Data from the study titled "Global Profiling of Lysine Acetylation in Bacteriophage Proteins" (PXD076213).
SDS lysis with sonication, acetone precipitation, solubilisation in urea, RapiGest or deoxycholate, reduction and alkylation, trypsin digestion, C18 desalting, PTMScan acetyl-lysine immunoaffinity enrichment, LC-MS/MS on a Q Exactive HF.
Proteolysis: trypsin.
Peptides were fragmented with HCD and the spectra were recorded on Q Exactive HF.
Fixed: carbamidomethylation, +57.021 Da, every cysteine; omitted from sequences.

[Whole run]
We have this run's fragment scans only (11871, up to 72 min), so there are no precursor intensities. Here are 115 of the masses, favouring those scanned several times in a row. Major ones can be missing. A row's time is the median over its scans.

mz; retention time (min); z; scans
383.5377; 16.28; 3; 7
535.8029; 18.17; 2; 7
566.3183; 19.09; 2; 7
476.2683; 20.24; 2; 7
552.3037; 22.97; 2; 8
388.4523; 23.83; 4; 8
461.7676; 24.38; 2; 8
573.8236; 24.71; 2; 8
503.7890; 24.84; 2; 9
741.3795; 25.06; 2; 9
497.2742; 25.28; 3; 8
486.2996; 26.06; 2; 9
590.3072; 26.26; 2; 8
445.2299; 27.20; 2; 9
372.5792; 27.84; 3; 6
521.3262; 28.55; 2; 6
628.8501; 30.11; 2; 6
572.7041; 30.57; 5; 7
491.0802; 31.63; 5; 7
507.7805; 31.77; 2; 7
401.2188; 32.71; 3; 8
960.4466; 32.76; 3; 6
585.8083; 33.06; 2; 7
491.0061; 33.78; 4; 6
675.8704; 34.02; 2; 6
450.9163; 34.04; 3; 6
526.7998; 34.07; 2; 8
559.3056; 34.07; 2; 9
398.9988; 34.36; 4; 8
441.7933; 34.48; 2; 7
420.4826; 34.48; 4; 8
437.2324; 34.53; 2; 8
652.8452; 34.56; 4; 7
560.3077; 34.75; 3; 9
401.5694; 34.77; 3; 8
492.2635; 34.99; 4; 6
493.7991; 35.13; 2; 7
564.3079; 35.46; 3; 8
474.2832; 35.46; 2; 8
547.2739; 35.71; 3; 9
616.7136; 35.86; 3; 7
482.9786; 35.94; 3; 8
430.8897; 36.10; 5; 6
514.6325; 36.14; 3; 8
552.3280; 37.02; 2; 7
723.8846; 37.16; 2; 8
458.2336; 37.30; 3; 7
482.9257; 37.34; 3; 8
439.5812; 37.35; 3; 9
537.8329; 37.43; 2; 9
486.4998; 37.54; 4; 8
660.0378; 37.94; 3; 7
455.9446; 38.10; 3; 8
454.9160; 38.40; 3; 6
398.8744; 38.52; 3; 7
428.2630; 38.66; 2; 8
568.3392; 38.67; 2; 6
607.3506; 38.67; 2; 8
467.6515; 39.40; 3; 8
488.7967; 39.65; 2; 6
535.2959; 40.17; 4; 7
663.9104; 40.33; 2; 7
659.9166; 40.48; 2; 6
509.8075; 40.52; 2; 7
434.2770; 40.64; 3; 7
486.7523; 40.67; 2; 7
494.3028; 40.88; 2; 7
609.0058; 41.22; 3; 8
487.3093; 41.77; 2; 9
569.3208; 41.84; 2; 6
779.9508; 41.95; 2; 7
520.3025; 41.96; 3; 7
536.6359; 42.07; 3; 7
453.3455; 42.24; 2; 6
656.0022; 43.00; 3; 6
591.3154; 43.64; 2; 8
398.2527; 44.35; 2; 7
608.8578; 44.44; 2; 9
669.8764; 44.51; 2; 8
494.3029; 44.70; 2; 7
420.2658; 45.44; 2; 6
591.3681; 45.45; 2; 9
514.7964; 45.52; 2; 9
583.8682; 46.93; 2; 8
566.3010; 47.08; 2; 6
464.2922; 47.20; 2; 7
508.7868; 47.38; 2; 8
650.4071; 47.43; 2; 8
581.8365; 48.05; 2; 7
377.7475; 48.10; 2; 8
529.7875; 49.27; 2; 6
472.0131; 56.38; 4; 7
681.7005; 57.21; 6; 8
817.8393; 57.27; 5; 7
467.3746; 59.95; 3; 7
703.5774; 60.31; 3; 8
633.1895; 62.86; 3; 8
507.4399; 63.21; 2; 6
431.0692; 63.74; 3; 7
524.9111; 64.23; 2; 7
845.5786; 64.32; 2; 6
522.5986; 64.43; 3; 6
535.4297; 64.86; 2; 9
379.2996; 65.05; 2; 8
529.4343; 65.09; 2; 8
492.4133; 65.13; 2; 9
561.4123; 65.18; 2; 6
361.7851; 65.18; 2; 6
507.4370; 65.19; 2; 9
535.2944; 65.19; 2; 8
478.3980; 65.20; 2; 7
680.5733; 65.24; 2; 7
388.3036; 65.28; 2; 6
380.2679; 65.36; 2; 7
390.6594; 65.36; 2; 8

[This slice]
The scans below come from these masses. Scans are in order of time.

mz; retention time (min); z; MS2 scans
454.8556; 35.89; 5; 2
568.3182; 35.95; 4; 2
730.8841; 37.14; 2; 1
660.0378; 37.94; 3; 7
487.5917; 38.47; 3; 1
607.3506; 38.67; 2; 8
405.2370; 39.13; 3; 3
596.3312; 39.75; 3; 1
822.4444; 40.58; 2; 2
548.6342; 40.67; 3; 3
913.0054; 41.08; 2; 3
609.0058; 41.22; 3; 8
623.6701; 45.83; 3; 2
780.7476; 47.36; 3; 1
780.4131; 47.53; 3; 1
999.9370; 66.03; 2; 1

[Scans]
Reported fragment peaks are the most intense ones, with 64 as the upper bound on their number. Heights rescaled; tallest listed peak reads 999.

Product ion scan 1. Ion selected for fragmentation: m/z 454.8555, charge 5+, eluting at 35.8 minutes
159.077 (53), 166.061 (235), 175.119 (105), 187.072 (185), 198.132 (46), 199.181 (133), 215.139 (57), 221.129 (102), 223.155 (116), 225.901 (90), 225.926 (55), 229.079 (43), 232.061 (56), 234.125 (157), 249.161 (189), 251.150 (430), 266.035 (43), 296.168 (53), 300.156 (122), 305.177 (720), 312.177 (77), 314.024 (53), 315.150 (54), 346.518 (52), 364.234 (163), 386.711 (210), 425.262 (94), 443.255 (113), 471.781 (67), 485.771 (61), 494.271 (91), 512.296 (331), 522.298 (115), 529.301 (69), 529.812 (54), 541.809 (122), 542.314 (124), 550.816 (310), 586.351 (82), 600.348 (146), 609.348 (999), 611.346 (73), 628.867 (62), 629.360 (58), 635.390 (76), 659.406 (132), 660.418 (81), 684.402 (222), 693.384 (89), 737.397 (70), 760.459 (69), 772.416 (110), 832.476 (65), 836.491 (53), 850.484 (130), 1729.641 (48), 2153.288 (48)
Identified fragments:
175.119	y1 +R
312.177	y2 +H
425.262	y3 +I
512.296	y4 +S
609.348	y5 +P
305.177	y5²⁺
772.416	y6 +Y
386.711	y6²⁺
443.255	y7²⁺ +L
251.150	b2 +IH
364.234	b3 +L
635.390	b6 +ISA
471.781	b9²⁺ +LHG
522.298	b10²⁺ +T
550.816	b11²⁺ +G
600.348	b12²⁺ +V
628.867	b13²⁺ +G
693.384	b14²⁺ +E
296.168	y5-H2O²⁺
541.809	b11-H2O²⁺
223.155	a2
159.077	SA internal
187.072	GE internal
300.156	GEL internal
542.314	b11-H2O²⁺ iso1
Interpretation: IHLISALHGTGVGELYPSIHR
Match probability: 0.99
Close rivals: n/a

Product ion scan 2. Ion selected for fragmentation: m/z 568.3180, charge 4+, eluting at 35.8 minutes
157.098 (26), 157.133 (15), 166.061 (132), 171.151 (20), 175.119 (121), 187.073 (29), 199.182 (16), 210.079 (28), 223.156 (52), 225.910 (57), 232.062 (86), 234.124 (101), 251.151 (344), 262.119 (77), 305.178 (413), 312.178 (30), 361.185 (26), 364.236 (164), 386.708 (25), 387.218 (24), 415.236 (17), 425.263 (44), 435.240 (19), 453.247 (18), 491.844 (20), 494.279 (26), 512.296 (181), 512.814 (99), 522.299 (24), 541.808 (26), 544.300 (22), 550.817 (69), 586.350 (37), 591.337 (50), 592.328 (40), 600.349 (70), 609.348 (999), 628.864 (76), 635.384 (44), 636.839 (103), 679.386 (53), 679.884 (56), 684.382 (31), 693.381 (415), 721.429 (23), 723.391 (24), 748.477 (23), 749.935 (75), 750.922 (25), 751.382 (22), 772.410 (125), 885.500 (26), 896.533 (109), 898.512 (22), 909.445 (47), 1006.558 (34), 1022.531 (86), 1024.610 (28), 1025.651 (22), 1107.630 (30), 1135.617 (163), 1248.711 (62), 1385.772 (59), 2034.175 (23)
Same neutral mass as scan 1, in a different charge state and at about the same time. Recurring here: that scan's y1, y2, y3, y4, y5, y5²⁺, y6 and y6²⁺.
Identified fragments:
175.119	y1 +R
312.178	y2 +H
425.263	y3 +I
512.296	y4 +S
609.348	y5 +P
305.178	y5²⁺
772.410	y6 +Y
386.708	y6²⁺
885.500	y7 +L
251.151	b2 +IH
364.236	b3 +L
635.384	b6 +ISA
748.477	b7 +L
522.299	b10²⁺ +HGT
550.817	b11²⁺ +G
600.349	b12²⁺ +V
628.864	b13²⁺ +G
1385.772	b14 +E
693.381	b14²⁺
749.935	b15²⁺ +L
494.279	y4-H2O
591.337	y5-H2O
592.328	y5-NH3
541.808	b11-H2O²⁺
684.382	b14-H2O²⁺
223.156	a2
157.098	GV internal
187.073	GE internal
Interpretation: IHLISALHGTGVGELYPSIHR
Match probability: 0.99
Close rivals: n/a

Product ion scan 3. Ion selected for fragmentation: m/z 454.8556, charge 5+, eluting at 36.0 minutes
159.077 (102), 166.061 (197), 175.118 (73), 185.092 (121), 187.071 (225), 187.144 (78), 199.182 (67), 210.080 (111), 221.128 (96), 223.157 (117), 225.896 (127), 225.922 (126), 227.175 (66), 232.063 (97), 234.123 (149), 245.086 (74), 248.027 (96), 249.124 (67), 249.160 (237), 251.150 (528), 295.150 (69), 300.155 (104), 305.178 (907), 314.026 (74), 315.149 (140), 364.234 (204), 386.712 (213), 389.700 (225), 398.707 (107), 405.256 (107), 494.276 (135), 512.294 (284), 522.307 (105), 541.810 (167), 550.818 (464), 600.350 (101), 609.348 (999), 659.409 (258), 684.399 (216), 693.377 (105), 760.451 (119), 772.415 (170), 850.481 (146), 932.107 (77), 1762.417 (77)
The same precursor as scan 1 and at about the same time. Shared peaks include that scan's b12²⁺, b14²⁺, y1, y4, y5, y5²⁺, y6 and y6²⁺.
Identified fragments:
175.118	y1 +R
512.294	y4 +SIH
609.348	y5 +P
305.178	y5²⁺
772.415	y6 +Y
386.712	y6²⁺
251.150	b2 +IH
364.234	b3 +L
522.307	b10²⁺
550.818	b11²⁺ +G
600.350	b12²⁺ +V
693.377	b14²⁺ +GE
295.150	y2-NH3
494.276	y4-H2O
541.810	b11-H2O²⁺
223.157	a2
159.077	SA internal
185.092	PS internal
187.071	GE internal
199.182	LI-CO internal
227.175	LI internal
300.155	GEL internal
Interpretation: IHLISALHGTGVGELYPSIHR
Match probability: 0.99
Close rivals: n/a

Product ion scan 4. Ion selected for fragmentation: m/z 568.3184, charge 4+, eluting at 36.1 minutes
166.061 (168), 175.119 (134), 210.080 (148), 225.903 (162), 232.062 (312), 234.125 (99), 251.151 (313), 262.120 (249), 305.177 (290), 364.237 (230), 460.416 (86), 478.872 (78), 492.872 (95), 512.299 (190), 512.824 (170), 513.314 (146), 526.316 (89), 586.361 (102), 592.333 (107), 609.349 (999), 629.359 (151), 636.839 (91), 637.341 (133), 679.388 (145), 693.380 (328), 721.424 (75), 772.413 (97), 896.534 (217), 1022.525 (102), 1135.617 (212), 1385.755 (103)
Same precursor as scan 2 and at about the same time. Shared peaks include that scan's b3, b14, b14²⁺, y1, y4, y5, y5²⁺ and y6.
Identified fragments:
175.119	y1 +R
512.299	y4 +SIH
609.349	y5 +P
305.177	y5²⁺
772.413	y6 +Y
251.151	b2 +IH
364.237	b3 +L
1385.755	b14
693.380	b14²⁺
Interpretation: IHLISALHGTGVGELYPSIHR
Match probability: 0.90
Close rivals: n/a

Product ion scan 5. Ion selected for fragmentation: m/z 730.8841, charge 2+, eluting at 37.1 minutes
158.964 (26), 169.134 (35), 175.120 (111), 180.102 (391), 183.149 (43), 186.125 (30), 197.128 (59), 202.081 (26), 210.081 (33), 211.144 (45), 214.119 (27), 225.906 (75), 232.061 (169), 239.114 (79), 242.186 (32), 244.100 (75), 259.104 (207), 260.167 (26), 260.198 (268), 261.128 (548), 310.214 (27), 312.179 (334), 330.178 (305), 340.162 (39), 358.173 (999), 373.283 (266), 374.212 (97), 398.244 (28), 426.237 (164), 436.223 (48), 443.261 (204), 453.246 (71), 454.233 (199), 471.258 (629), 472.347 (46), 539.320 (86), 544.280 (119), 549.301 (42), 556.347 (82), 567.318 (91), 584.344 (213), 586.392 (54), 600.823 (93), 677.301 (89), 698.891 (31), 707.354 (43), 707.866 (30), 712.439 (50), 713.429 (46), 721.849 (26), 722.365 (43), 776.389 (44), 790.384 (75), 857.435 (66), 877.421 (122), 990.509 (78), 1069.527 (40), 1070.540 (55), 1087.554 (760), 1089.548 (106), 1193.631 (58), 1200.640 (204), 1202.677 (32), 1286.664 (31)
Identified fragments:
175.120	y1 +R
312.179	y2 +H
677.301	y5 +SYD
790.384	y6 +L
877.421	y7 +S
990.509	y8 +L
1087.554	y9 +P
544.280	y9²⁺
1200.640	y10 +L
600.823	y10²⁺
261.128	b2 +LM[Oxidation]
374.212	b3 +L
584.344	b5 +PL
197.128	b2-CH4SO
310.214	b3-CH4SO
722.365	p-NH3²⁺
183.149	LP-CO internal
211.144	LP internal
Interpretation: LM[Oxidation]LPLSLSYDHR
Match probability: 0.99
Close rivals: n/a

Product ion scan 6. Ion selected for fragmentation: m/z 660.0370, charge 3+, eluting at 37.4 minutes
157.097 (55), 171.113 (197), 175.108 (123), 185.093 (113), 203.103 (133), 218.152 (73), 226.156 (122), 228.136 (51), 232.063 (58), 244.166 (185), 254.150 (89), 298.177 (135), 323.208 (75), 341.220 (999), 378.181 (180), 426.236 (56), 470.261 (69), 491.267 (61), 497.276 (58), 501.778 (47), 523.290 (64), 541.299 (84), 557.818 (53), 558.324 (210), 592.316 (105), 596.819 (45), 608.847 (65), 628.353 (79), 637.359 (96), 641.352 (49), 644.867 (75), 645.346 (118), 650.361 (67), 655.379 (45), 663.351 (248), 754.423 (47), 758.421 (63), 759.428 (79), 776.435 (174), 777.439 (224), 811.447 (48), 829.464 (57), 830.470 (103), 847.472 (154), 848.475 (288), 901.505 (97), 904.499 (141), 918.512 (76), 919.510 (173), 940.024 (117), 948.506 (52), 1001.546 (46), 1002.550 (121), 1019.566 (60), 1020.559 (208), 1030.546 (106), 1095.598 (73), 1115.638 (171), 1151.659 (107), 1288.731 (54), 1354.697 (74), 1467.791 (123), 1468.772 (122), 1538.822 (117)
Identified fragments:
244.166	y2 +PK
341.220	y3 +P
904.499	y16²⁺
171.113	b2 +GL
226.156	y2-H2O
323.208	y3-H2O
Interpretation: GLHERDAYEGLLAVIPPK
Match probability: 0.55
Close rivals: n/a

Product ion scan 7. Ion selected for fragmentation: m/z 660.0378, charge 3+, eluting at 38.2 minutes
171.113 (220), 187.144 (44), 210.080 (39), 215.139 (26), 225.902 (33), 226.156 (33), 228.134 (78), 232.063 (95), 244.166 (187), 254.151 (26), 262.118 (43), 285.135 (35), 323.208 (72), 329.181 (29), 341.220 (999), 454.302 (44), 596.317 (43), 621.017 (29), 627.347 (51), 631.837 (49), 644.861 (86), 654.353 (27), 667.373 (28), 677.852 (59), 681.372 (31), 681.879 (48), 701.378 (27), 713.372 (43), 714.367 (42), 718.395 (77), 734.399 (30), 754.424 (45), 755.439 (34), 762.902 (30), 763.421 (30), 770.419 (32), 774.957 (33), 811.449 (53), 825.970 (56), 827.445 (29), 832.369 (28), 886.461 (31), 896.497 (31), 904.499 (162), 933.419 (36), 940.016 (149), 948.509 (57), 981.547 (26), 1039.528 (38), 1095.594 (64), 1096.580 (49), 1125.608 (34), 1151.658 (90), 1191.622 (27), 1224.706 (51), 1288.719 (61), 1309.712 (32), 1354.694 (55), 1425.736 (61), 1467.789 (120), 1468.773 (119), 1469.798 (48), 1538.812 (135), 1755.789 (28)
Identified fragments:
244.166	y2 +PK
341.220	y3 +P
454.302	y4 +I
904.499	y16²⁺
171.113	b2 +GL
1354.694	b12
677.852	b12²⁺
1425.736	b13 +A
713.372	b13²⁺
762.902	b14²⁺ +V
226.156	y2-H2O
827.445	y15-NH3²⁺
654.353	p-NH3³⁺
Interpretation: GLHERDAYEGLLAVIPPK
Match probability: 0.65
Close rivals: n/a

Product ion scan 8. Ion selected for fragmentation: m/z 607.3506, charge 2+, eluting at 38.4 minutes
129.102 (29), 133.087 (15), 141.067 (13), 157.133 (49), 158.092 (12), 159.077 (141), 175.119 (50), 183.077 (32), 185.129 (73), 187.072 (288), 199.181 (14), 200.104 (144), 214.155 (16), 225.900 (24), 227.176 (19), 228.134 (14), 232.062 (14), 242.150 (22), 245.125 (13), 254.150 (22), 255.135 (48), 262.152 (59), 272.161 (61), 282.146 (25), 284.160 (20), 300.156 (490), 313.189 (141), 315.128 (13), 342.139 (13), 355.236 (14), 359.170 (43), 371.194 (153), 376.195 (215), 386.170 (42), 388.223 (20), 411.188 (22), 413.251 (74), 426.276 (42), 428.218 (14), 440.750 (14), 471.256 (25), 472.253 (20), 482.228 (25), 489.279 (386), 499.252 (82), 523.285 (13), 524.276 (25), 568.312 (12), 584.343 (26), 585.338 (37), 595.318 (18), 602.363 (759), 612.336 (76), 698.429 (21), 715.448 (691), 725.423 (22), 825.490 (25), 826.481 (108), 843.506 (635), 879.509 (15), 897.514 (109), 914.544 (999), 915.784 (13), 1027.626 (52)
Identified fragments:
175.119	y1 +R
262.152	y2 +S
376.195	y3 +N
489.279	y4 +I
602.363	y5 +L
715.448	y6 +I
843.506	y7 +Q
914.544	y8 +A
1027.626	y9 +I
187.072	b2 +DA
300.156	b3 +I
371.194	b4 +A
499.252	b5 +Q
612.336	b6 +I
725.423	b7 +L
158.092	y1-NH3
245.125	y2-NH3
359.170	y3-NH3
472.253	y4-NH3
585.338	y5-NH3
825.490	y7-H2O
826.481	y7-NH3
413.251	y7-H2O²⁺
897.514	y8-NH3
282.146	b3-H2O
482.228	b5-NH3
159.077	a2
272.161	a3
471.256	a5
584.343	a6
157.133	AI-CO internal
185.129	AI internal
199.181	IL-CO internal
200.104	AQ internal
214.155	QI-CO internal
227.176	IL internal
228.134	IN internal
242.150	QI internal
313.189	IAQ internal
355.236	QIL internal
Interpretation: DAIAQILINSR
Match probability: 0.99
Close rivals: n/a

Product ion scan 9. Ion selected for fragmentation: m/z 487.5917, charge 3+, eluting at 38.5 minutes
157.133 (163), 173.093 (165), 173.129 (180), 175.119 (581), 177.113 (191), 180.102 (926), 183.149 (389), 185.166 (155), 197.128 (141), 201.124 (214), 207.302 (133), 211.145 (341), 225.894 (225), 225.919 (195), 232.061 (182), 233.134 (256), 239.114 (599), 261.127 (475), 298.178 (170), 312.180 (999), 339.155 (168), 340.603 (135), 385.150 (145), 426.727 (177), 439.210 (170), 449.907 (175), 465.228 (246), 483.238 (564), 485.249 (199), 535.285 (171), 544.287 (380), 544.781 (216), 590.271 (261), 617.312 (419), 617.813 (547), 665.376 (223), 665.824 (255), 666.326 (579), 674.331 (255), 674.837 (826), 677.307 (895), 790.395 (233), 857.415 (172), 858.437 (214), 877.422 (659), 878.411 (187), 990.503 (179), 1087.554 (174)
The same neutral mass as scan 5, in a different charge state. Recurring here: that scan's y1, y2, y5, y6, y7, y8, y9 and y9²⁺.
Identified fragments:
175.119	y1 +R
312.180	y2 +H
590.271	y4 +YD
677.307	y5 +S
339.155	y5²⁺
790.395	y6 +L
877.422	y7 +S
439.210	y7²⁺
990.503	y8 +L
1087.554	y9 +P
544.287	y9²⁺
674.331	y11²⁺ +M[Oxidation]L
261.127	b2 +LM[Oxidation]
535.285	y9-H2O²⁺
665.824	y11-NH3²⁺
197.128	b2-CH4SO
233.134	a2
298.178	PLS internal
Interpretation: LM[Oxidation]LPLSLSYDHR
Match probability: 0.99
Close rivals: n/a

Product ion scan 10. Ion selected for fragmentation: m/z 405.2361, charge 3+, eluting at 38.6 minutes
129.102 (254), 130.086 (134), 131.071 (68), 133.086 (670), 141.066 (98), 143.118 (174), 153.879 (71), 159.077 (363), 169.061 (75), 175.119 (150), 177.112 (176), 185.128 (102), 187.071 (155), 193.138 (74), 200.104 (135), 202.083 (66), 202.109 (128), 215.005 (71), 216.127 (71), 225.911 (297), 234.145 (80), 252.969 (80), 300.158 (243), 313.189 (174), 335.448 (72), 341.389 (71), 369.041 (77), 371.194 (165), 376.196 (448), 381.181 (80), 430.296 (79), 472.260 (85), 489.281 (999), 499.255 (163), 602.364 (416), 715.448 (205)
Same neutral mass as scan 8, in a different charge state and at about the same time. The peaks in common include that scan's b3, b4, b5, y1, y3, y4, y5 and y6.
Identified fragments:
175.119	y1 +R
376.196	y3 +NS
489.281	y4 +I
602.364	y5 +L
715.448	y6 +I
187.071	b2 +DA
300.158	b3 +I
371.194	b4 +A
499.255	b5 +Q
169.061	b2-H2O
159.077	a2
185.128	AI internal
200.104	AQ internal
202.083	NS internal
313.189	IAQ internal
Interpretation: DAIAQILINSR
Match probability: 0.99
Close rivals: n/a

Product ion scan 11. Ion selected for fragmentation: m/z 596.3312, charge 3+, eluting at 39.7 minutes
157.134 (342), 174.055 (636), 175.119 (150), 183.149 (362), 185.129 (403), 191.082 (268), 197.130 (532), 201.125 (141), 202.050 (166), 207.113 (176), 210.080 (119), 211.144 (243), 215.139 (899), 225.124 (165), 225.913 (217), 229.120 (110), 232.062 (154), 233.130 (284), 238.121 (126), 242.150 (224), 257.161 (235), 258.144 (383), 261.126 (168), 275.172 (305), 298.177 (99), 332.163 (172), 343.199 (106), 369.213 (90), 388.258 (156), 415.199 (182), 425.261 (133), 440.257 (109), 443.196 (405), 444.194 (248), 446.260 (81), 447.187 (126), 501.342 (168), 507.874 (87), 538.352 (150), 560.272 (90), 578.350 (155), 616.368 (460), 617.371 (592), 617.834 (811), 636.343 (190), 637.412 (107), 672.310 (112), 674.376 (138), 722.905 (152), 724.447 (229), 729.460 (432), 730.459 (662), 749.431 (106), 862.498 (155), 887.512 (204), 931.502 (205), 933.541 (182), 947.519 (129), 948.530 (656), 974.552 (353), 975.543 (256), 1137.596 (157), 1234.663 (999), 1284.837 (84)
Identified fragments:
175.119	y1 +R
425.261	y3 +LH
538.352	y4 +L
637.412	y5 +V
724.447	y6 +S
887.512	y7 +Y
974.552	y8 +S
1137.596	y9 +Y
1234.663	y10 +P
617.834	y10²⁺
674.376	y11²⁺ +L
722.905	y12²⁺ +P
185.129	b2 +IA
242.150	b3 +G
343.199	b4 +T
440.257	b5 +P
157.134	a2
369.213	GTPL internal
Interpretation: IAGTPLPYSYSVLLHR
Match probability: 0.90
Close rivals: n/a

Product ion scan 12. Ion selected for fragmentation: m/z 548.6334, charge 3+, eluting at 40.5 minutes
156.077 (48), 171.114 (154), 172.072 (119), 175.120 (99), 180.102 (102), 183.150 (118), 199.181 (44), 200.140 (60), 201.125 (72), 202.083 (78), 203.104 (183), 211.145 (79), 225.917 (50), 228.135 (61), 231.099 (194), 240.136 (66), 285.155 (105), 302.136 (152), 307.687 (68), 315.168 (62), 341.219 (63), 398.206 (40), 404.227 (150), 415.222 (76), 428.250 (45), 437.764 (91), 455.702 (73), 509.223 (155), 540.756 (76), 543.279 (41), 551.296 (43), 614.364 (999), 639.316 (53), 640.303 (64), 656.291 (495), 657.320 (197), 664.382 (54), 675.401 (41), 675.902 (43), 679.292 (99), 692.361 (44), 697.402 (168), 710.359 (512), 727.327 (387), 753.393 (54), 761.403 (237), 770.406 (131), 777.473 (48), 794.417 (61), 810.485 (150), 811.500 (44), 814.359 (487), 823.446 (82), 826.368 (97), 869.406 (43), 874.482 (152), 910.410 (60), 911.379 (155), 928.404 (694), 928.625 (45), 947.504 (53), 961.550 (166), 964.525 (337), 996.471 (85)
Identified fragments:
175.120	y1 +R
404.227	y3 +TQ
614.364	y5 +PI
307.687	y5²⁺
761.403	y6 +M[Oxidation]
874.482	y7 +L
231.099	b2 +TE
302.136	b3 +A
415.222	b4 +L
543.279	b5 +Q
657.320	b6 +N
770.406	b7 +I
697.402	y6-CH4SO
810.485	y7-CH4SO
639.316	b6-H2O
640.303	b6-NH3
203.104	a2
341.219	NIL internal
Interpretation: TEALQNILM[Oxidation]PITQR
Match probability: 0.99
Close rivals: n/a

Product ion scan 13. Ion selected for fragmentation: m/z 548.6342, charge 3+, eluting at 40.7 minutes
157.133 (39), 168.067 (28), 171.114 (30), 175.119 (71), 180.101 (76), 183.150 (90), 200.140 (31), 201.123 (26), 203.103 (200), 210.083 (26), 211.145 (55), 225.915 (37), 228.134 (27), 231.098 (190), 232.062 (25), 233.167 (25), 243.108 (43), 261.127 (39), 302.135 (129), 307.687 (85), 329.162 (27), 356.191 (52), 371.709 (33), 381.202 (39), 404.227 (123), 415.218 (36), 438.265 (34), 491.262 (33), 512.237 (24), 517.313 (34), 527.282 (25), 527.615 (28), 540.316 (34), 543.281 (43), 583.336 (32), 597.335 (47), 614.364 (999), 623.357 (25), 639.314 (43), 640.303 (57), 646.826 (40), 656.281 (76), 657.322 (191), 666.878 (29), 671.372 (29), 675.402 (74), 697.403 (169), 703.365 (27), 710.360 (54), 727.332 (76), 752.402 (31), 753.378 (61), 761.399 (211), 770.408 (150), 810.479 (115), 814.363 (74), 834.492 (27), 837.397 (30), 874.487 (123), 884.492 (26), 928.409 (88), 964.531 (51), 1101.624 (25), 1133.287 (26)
Same precursor as scan 12 and at about the same time. Shared peaks include scan 12's b6, b7, y1, y3, y5, y5²⁺, y6 and y7.
Identified fragments:
175.119	y1 +R
404.227	y3 +TQ
517.313	y4 +I
614.364	y5 +P
307.687	y5²⁺
761.399	y6 +M[Oxidation]
381.202	y6²⁺
874.487	y7 +L
1101.624	y9 +NI
231.098	b2 +TE
302.135	b3 +A
415.218	b4 +L
543.281	b5 +Q
657.322	b6 +N
770.408	b7 +I
597.335	y5-NH3
697.403	y6-CH4SO
639.314	b6-H2O
640.303	b6-NH3
752.402	b7-H2O
753.378	b7-NH3
203.103	a2
183.150	PI-CO internal
200.140	NI-CO internal
211.145	PI internal
228.134	NI internal
243.108	QN internal
261.127	LM[Oxidation] internal
356.191	LQN internal
Interpretation: TEALQNILM[Oxidation]PITQR
Match probability: 0.99
Close rivals: n/a

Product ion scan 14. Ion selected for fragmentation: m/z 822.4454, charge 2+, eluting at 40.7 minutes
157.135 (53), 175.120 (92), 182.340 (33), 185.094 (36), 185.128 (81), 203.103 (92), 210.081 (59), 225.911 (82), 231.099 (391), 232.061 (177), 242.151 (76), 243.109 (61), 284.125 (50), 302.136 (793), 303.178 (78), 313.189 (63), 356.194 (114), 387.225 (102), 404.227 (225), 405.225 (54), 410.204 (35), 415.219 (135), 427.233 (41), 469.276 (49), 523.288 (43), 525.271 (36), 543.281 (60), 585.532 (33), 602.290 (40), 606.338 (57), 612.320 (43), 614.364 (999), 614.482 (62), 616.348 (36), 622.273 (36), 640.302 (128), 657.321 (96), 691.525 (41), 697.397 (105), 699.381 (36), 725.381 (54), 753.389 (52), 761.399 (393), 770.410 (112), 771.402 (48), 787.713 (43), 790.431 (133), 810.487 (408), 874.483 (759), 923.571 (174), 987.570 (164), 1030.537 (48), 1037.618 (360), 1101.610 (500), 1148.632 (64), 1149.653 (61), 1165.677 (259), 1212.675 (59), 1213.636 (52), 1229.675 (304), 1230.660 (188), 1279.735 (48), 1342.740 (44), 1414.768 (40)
The same neutral mass as scan 12, at another charge and at about the same time. Recurring here: that scan's b5, b6, b7, y1, y3, y5, y6 and y7.
Identified fragments:
175.120	y1 +R
303.178	y2 +Q
404.227	y3 +T
614.364	y5 +PI
761.399	y6 +M[Oxidation]
874.483	y7 +L
987.570	y8 +I
1101.610	y9 +N
1229.675	y10 +Q
1342.740	y11 +L
231.099	b2 +TE
302.136	b3 +A
415.219	b4 +L
543.281	b5 +Q
657.321	b6 +N
770.410	b7 +I
1030.537	b9 +LM[Oxidation]
810.487	y7-CH4SO
923.571	y8-CH4SO
1037.618	y9-CH4SO
1165.677	y10-CH4SO
606.338	y10-H2O²⁺
284.125	b3-H2O
525.271	b5-H2O
640.302	b6-NH3
753.389	b7-NH3
203.103	a2
387.225	a4
157.135	AL-CO internal
185.128	AL internal
242.151	LQ internal
243.109	QN internal
313.189	ALQ internal
356.194	LQN internal
427.233	ALQN internal
469.276	LQNI internal
Interpretation: TEALQNILM[Oxidation]PITQR
Match probability: 0.99
Close rivals: n/a

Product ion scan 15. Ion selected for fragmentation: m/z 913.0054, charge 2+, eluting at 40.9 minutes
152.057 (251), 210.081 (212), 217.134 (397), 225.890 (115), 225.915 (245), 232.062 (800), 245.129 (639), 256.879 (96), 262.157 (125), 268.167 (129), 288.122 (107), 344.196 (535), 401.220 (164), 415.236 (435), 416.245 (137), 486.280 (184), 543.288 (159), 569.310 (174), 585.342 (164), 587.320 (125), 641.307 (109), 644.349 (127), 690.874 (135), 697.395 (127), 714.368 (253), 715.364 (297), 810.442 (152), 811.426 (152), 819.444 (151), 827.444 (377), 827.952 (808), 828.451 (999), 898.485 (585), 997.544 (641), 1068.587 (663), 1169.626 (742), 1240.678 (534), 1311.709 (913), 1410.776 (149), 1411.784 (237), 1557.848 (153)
Identified fragments:
827.444	y7
898.485	y8 +A
997.544	y9 +V
1068.587	y10 +A
1169.626	y11 +T
1240.678	y12 +A
1311.709	y13 +A
1410.776	y14 +V
1557.848	y15 +F
827.952	y16²⁺ +P
268.167	b3 +GIP
415.236	b4 +F
585.342	b6 +VA
819.444	y16-NH3²⁺
217.134	PF-CO internal
245.129	PF internal
344.196	PFV internal
587.320	PFVAAT internal
828.451	y16²⁺ iso1
1411.784	y14 iso1
Interpretation: GIPFVAATAVALSQTHNK
Match probability: 0.99
Close rivals: n/a

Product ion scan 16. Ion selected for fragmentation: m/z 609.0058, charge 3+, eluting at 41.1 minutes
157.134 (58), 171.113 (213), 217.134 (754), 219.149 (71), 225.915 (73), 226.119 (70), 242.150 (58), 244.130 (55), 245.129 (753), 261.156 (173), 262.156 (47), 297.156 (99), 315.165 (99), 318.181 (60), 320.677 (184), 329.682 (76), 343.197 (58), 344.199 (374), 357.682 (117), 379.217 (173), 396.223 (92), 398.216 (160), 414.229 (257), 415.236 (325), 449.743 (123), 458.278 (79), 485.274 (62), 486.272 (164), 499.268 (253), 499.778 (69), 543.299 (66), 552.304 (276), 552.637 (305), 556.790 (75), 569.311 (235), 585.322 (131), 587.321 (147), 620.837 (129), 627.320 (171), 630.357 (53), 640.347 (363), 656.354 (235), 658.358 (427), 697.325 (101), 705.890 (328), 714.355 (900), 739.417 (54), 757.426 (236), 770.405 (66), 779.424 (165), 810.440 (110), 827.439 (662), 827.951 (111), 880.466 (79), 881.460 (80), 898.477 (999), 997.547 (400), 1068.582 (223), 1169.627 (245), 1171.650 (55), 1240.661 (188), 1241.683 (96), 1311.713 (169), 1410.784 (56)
Same neutral mass as scan 15, in a different charge state and at about the same time. Shared peaks include scan 15's y8, y9, y10, y11, y12, y13, y14 and y16²⁺.
Identified fragments:
261.156	y2 +NK
398.216	y3 +H
499.268	y4 +T
627.320	y5 +Q
714.355	y6 +S
357.682	y6²⁺
827.439	y7 +L
898.477	y8 +A
449.743	y8²⁺
997.547	y9 +V
1068.582	y10 +A
1169.627	y11 +T
585.322	y11²⁺
1240.661	y12 +A
620.837	y12²⁺
1311.713	y13 +A
656.354	y13²⁺
1410.784	y14 +V
705.890	y14²⁺
779.424	y15²⁺ +F
827.951	y16²⁺ +P
552.304	y16³⁺
171.113	b2 +GI
415.236	b4 +PF
757.426	b8
244.130	y2-NH3
697.325	y6-NH3
880.466	y8-H2O
739.417	b8-H2O
217.134	PF-CO internal
242.150	VAA internal
245.129	PF internal
315.165	AATA internal
318.181	FVA internal
343.197	VAAT internal
344.199	PFV internal
486.272	PFVAA internal
587.321	PFVAAT internal
552.637	y16³⁺ iso1
Interpretation: GIPFVAATAVALSQTHNK
Match probability: 0.99
Close rivals: n/a

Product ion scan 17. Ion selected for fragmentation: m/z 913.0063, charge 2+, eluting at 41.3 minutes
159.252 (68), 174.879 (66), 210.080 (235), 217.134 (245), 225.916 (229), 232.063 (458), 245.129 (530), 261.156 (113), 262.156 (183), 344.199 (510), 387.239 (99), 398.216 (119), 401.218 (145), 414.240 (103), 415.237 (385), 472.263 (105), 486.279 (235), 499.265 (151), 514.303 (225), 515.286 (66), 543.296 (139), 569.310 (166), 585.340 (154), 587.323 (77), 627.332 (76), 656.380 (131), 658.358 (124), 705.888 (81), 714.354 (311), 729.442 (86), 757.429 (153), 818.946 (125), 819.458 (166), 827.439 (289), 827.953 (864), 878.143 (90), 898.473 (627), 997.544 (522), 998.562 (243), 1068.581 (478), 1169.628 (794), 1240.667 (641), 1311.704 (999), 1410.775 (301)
The same precursor as scan 15 and at about the same time. The peaks in common include that scan's y8, y9, y10, y11, y12, y13, y14 and y16²⁺.
Identified fragments:
261.156	y2 +NK
398.216	y3 +H
499.265	y4 +T
714.354	y6 +SQ
827.439	y7 +L
898.473	y8 +A
997.544	y9 +V
1068.581	y10 +A
1169.628	y11 +T
1240.667	y12 +A
1311.704	y13 +A
1410.775	y14 +V
705.888	y14²⁺
827.953	y16²⁺ +PF
415.237	b4
514.303	b5 +V
585.340	b6 +A
656.380	b7 +A
757.429	b8 +T
998.562	b11 +AVA
818.946	y16-H2O²⁺
387.239	a4
217.134	PF-CO internal
245.129	PF internal
344.199	PFV internal
587.323	PFVAAT internal
Interpretation: GIPFVAATAVALSQTHNK
Match probability: 0.99
Close rivals: n/a

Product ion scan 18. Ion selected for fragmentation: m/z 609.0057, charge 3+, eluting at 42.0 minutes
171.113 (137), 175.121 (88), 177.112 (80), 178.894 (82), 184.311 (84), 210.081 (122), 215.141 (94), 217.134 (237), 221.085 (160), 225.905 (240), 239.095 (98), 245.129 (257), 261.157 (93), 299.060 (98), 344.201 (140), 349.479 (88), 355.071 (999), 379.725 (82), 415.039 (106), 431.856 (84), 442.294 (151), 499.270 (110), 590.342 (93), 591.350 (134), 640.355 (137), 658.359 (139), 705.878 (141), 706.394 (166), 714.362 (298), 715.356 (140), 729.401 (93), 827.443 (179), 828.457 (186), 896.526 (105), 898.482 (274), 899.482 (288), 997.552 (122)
Same precursor as scan 16. Shared peaks include scan 16's b2, y2, y4, y6, y7, y8, y9 and y14²⁺.
Identified fragments:
261.157	y2 +NK
499.270	y4 +TH
714.362	y6 +SQ
827.443	y7 +L
898.482	y8 +A
997.552	y9 +V
705.878	y14²⁺
171.113	b2 +GI
828.457	b9
344.201	PFV internal
899.482	y8 iso1
Interpretation: GIPFVAATAVALSQTHNK
Match probability: 0.90
Close rivals: n/a

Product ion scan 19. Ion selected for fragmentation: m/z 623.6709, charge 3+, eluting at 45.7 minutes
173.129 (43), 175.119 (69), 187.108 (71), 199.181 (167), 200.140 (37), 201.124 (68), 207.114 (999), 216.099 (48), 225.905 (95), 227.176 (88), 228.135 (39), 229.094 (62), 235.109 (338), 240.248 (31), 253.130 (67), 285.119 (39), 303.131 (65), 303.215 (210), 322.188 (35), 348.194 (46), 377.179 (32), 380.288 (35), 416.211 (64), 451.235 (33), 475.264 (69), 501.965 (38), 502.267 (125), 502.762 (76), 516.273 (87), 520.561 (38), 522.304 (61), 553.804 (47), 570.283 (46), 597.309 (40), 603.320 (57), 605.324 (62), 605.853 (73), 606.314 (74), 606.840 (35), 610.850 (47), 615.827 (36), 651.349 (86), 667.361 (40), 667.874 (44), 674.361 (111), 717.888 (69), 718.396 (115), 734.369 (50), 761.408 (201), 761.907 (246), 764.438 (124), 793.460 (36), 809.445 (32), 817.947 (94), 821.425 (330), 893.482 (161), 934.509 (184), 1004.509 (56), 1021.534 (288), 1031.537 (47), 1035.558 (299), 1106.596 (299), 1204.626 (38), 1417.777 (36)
Identified fragments:
175.119	y1 +R
303.215	y2 +K
475.264	y4 +GD
603.320	y5 +Q
674.361	y6 +A
821.425	y7 +F
934.509	y8 +I
1035.558	y9 +T
1106.596	y10 +A
553.804	y10²⁺
667.361	y12²⁺ +NL
717.888	y13²⁺ +T
761.408	y14²⁺ +S
817.947	y15²⁺ +I
235.109	b2 +SF
348.194	b3 +I
809.445	y15-NH3²⁺
1031.537	b10-NH3
207.114	a2
173.129	IS-CO internal
200.140	NL-CO internal
201.124	IS internal
216.099	TN internal
228.135	NL internal
285.119	STN-H2O internal
303.131	STN internal
416.211	ISTN internal
718.396	y13²⁺ iso1
761.907	y14²⁺ iso1
Interpretation: SFISTNLATIFAQGDKR
Match probability: 0.99
Close rivals: n/a

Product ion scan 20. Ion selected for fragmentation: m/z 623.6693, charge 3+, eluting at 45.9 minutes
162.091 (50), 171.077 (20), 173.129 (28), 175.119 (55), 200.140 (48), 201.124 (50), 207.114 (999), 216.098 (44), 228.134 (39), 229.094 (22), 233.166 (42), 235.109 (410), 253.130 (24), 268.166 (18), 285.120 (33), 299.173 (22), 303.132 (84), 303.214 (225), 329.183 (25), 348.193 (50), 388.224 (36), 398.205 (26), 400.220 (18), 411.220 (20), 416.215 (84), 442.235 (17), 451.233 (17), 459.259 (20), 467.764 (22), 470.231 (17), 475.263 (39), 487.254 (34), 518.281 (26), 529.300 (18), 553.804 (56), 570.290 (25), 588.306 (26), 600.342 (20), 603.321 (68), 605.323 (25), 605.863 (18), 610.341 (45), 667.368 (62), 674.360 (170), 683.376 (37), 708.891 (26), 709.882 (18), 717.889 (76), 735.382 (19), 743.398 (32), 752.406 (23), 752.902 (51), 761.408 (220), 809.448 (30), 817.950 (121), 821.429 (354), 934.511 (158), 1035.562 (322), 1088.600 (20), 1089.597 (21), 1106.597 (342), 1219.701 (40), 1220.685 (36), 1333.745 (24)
Same precursor as scan 19 and at about the same time. Shared peaks include scan 19's y8, y9, y10, y10²⁺, y12²⁺, y13²⁺, y14²⁺ and y15²⁺.
Identified fragments:
175.119	y1 +R
303.214	y2 +K
475.263	y4 +GD
603.321	y5 +Q
674.360	y6 +A
821.429	y7 +F
411.220	y7²⁺
934.511	y8 +I
467.764	y8²⁺
1035.562	y9 +T
518.281	y9²⁺
1106.597	y10 +A
553.804	y10²⁺
610.341	y11²⁺ +L
667.368	y12²⁺ +N
717.889	y13²⁺ +T
761.408	y14²⁺ +S
817.950	y15²⁺ +I
235.109	b2 +SF
348.193	b3 +I
1088.600	y10-H2O
708.891	y13-H2O²⁺
752.406	y14-H2O²⁺
752.902	y14-NH3²⁺
207.114	a2
173.129	IS-CO internal
200.140	NL-CO internal
201.124	IS internal
216.098	TN internal
228.134	NL internal
285.120	STN-H2O internal
299.173	NLA internal
303.132	STN internal
329.183	TNL internal
400.220	TNLA internal
416.215	ISTN internal
1089.597	y10-H2O iso1
Interpretation: SFISTNLATIFAQGDKR
Match probability: 0.99
Close rivals: n/a

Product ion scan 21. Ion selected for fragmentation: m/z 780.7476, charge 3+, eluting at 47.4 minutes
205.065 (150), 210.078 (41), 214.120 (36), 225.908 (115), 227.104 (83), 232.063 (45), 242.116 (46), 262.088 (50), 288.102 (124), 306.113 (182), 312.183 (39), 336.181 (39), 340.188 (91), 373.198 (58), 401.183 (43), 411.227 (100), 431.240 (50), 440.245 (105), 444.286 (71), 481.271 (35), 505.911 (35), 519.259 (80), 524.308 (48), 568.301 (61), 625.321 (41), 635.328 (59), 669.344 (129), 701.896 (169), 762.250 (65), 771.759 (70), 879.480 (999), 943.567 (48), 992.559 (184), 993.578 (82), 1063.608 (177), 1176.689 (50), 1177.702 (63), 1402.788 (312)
Identified fragments:
312.183	y2 +HR
568.301	y5 +AGQ
669.344	y6 +T
879.480	y8 +PL
440.245	y8²⁺
992.559	y9 +L
1063.608	y10 +A
1176.689	y11 +I
1402.788	y13 +PE
701.896	y13²⁺
205.065	b2 +GM[Oxidation]
306.113	b3 +T
431.240	y8-H2O²⁺
242.116	b3-CH4SO
288.102	b3-H2O
401.183	b4-H2O
214.120	VN internal
227.104	PE internal
340.188	PEI internal
411.227	PEIA internal
524.308	PEIAL internal
1177.702	y11 iso1
Interpretation: GM[Oxidation]TLSAVNFPEIALPLTAGQHR selected as M+1
Match probability: 0.90
Close rivals: n/a

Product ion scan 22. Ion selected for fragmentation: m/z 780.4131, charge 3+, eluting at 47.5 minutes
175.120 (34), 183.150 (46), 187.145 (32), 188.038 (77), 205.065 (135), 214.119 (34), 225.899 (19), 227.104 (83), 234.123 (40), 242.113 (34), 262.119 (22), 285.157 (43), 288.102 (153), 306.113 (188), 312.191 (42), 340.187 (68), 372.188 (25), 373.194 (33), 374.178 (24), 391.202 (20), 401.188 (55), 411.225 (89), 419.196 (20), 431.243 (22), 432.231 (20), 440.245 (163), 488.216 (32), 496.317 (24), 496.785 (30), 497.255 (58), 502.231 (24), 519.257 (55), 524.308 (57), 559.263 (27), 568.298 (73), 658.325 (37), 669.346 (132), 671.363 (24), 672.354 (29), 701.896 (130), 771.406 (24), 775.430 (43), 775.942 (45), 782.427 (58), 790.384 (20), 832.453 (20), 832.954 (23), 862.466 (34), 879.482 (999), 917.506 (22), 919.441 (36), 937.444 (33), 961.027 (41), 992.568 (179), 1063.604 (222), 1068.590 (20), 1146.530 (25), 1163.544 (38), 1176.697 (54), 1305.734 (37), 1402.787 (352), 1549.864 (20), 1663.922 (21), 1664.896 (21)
Identified fragments:
175.120	y1 +R
440.245	y3 +QH
497.255	y4 +G
568.298	y5 +A
669.346	y6 +T
782.427	y7 +L
879.482	y8 +P
992.568	y9 +L
496.785	y9²⁺
1063.604	y10 +A
1176.697	y11 +I
1305.734	y12 +E
1402.787	y13 +P
701.896	y13²⁺
1549.864	y14 +F
775.430	y14²⁺
832.453	y15²⁺ +N
917.506	y17²⁺ +AV
961.027	y18²⁺ +S
205.065	b2 +GM[Oxidation]
306.113	b3 +T
419.196	b4 +L
790.384	b8
937.444	b9 +F
1163.544	b11 +PE
862.466	y8-NH3
431.243	y8-H2O²⁺
242.113	b3-CH4SO
288.102	b3-H2O
401.188	b4-H2O
488.216	b5-H2O
559.263	b6-H2O
658.325	b7-H2O
919.441	b9-H2O
1146.530	b11-NH3
391.202	a4
214.119	VN internal
227.104	PE internal
234.123	NF-CO internal
262.119	NF internal
285.157	AVN internal
312.191	PLT internal
340.187	PEI internal
372.188	SAVN internal
411.225	PEIA internal
524.308	PEIAL internal
832.954	y15²⁺ iso1
Interpretation: GM[Oxidation]TLSAVNFPEIALPLTAGQHR
Match probability: 0.99
Close rivals: n/a

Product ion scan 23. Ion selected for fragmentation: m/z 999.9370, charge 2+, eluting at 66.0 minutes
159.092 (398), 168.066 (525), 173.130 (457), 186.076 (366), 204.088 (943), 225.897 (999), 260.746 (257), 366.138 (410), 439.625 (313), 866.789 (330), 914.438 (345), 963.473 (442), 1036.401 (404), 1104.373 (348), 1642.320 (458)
Identified fragments: none made
Interpretation: none found

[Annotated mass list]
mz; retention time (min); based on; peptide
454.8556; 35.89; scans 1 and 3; IHLISALHGTGVGELYPSIHR
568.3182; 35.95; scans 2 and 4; IHLISALHGTGVGELYPSIHR
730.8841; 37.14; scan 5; LM[Oxidation]LPLSLSYDHR
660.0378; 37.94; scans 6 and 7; GLHERDAYEGLLAVIPPK (uncertain)
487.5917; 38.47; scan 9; LM[Oxidation]LPLSLSYDHR
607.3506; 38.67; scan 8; DAIAQILINSR
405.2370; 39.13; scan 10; DAIAQILINSR
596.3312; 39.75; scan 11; IAGTPLPYSYSVLLHR
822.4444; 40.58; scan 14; TEALQNILM[Oxidation]PITQR
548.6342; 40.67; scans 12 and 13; TEALQNILM[Oxidation]PITQR
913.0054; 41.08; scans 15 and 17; GIPFVAATAVALSQTHNK
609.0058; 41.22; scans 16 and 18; GIPFVAATAVALSQTHNK
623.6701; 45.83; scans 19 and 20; SFISTNLATIFAQGDKR
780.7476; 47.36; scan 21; GM[Oxidation]TLSAVNFPEIALPLTAGQHR selected as M+1
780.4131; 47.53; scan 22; GM[Oxidation]TLSAVNFPEIALPLTAGQHR
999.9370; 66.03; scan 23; not assigned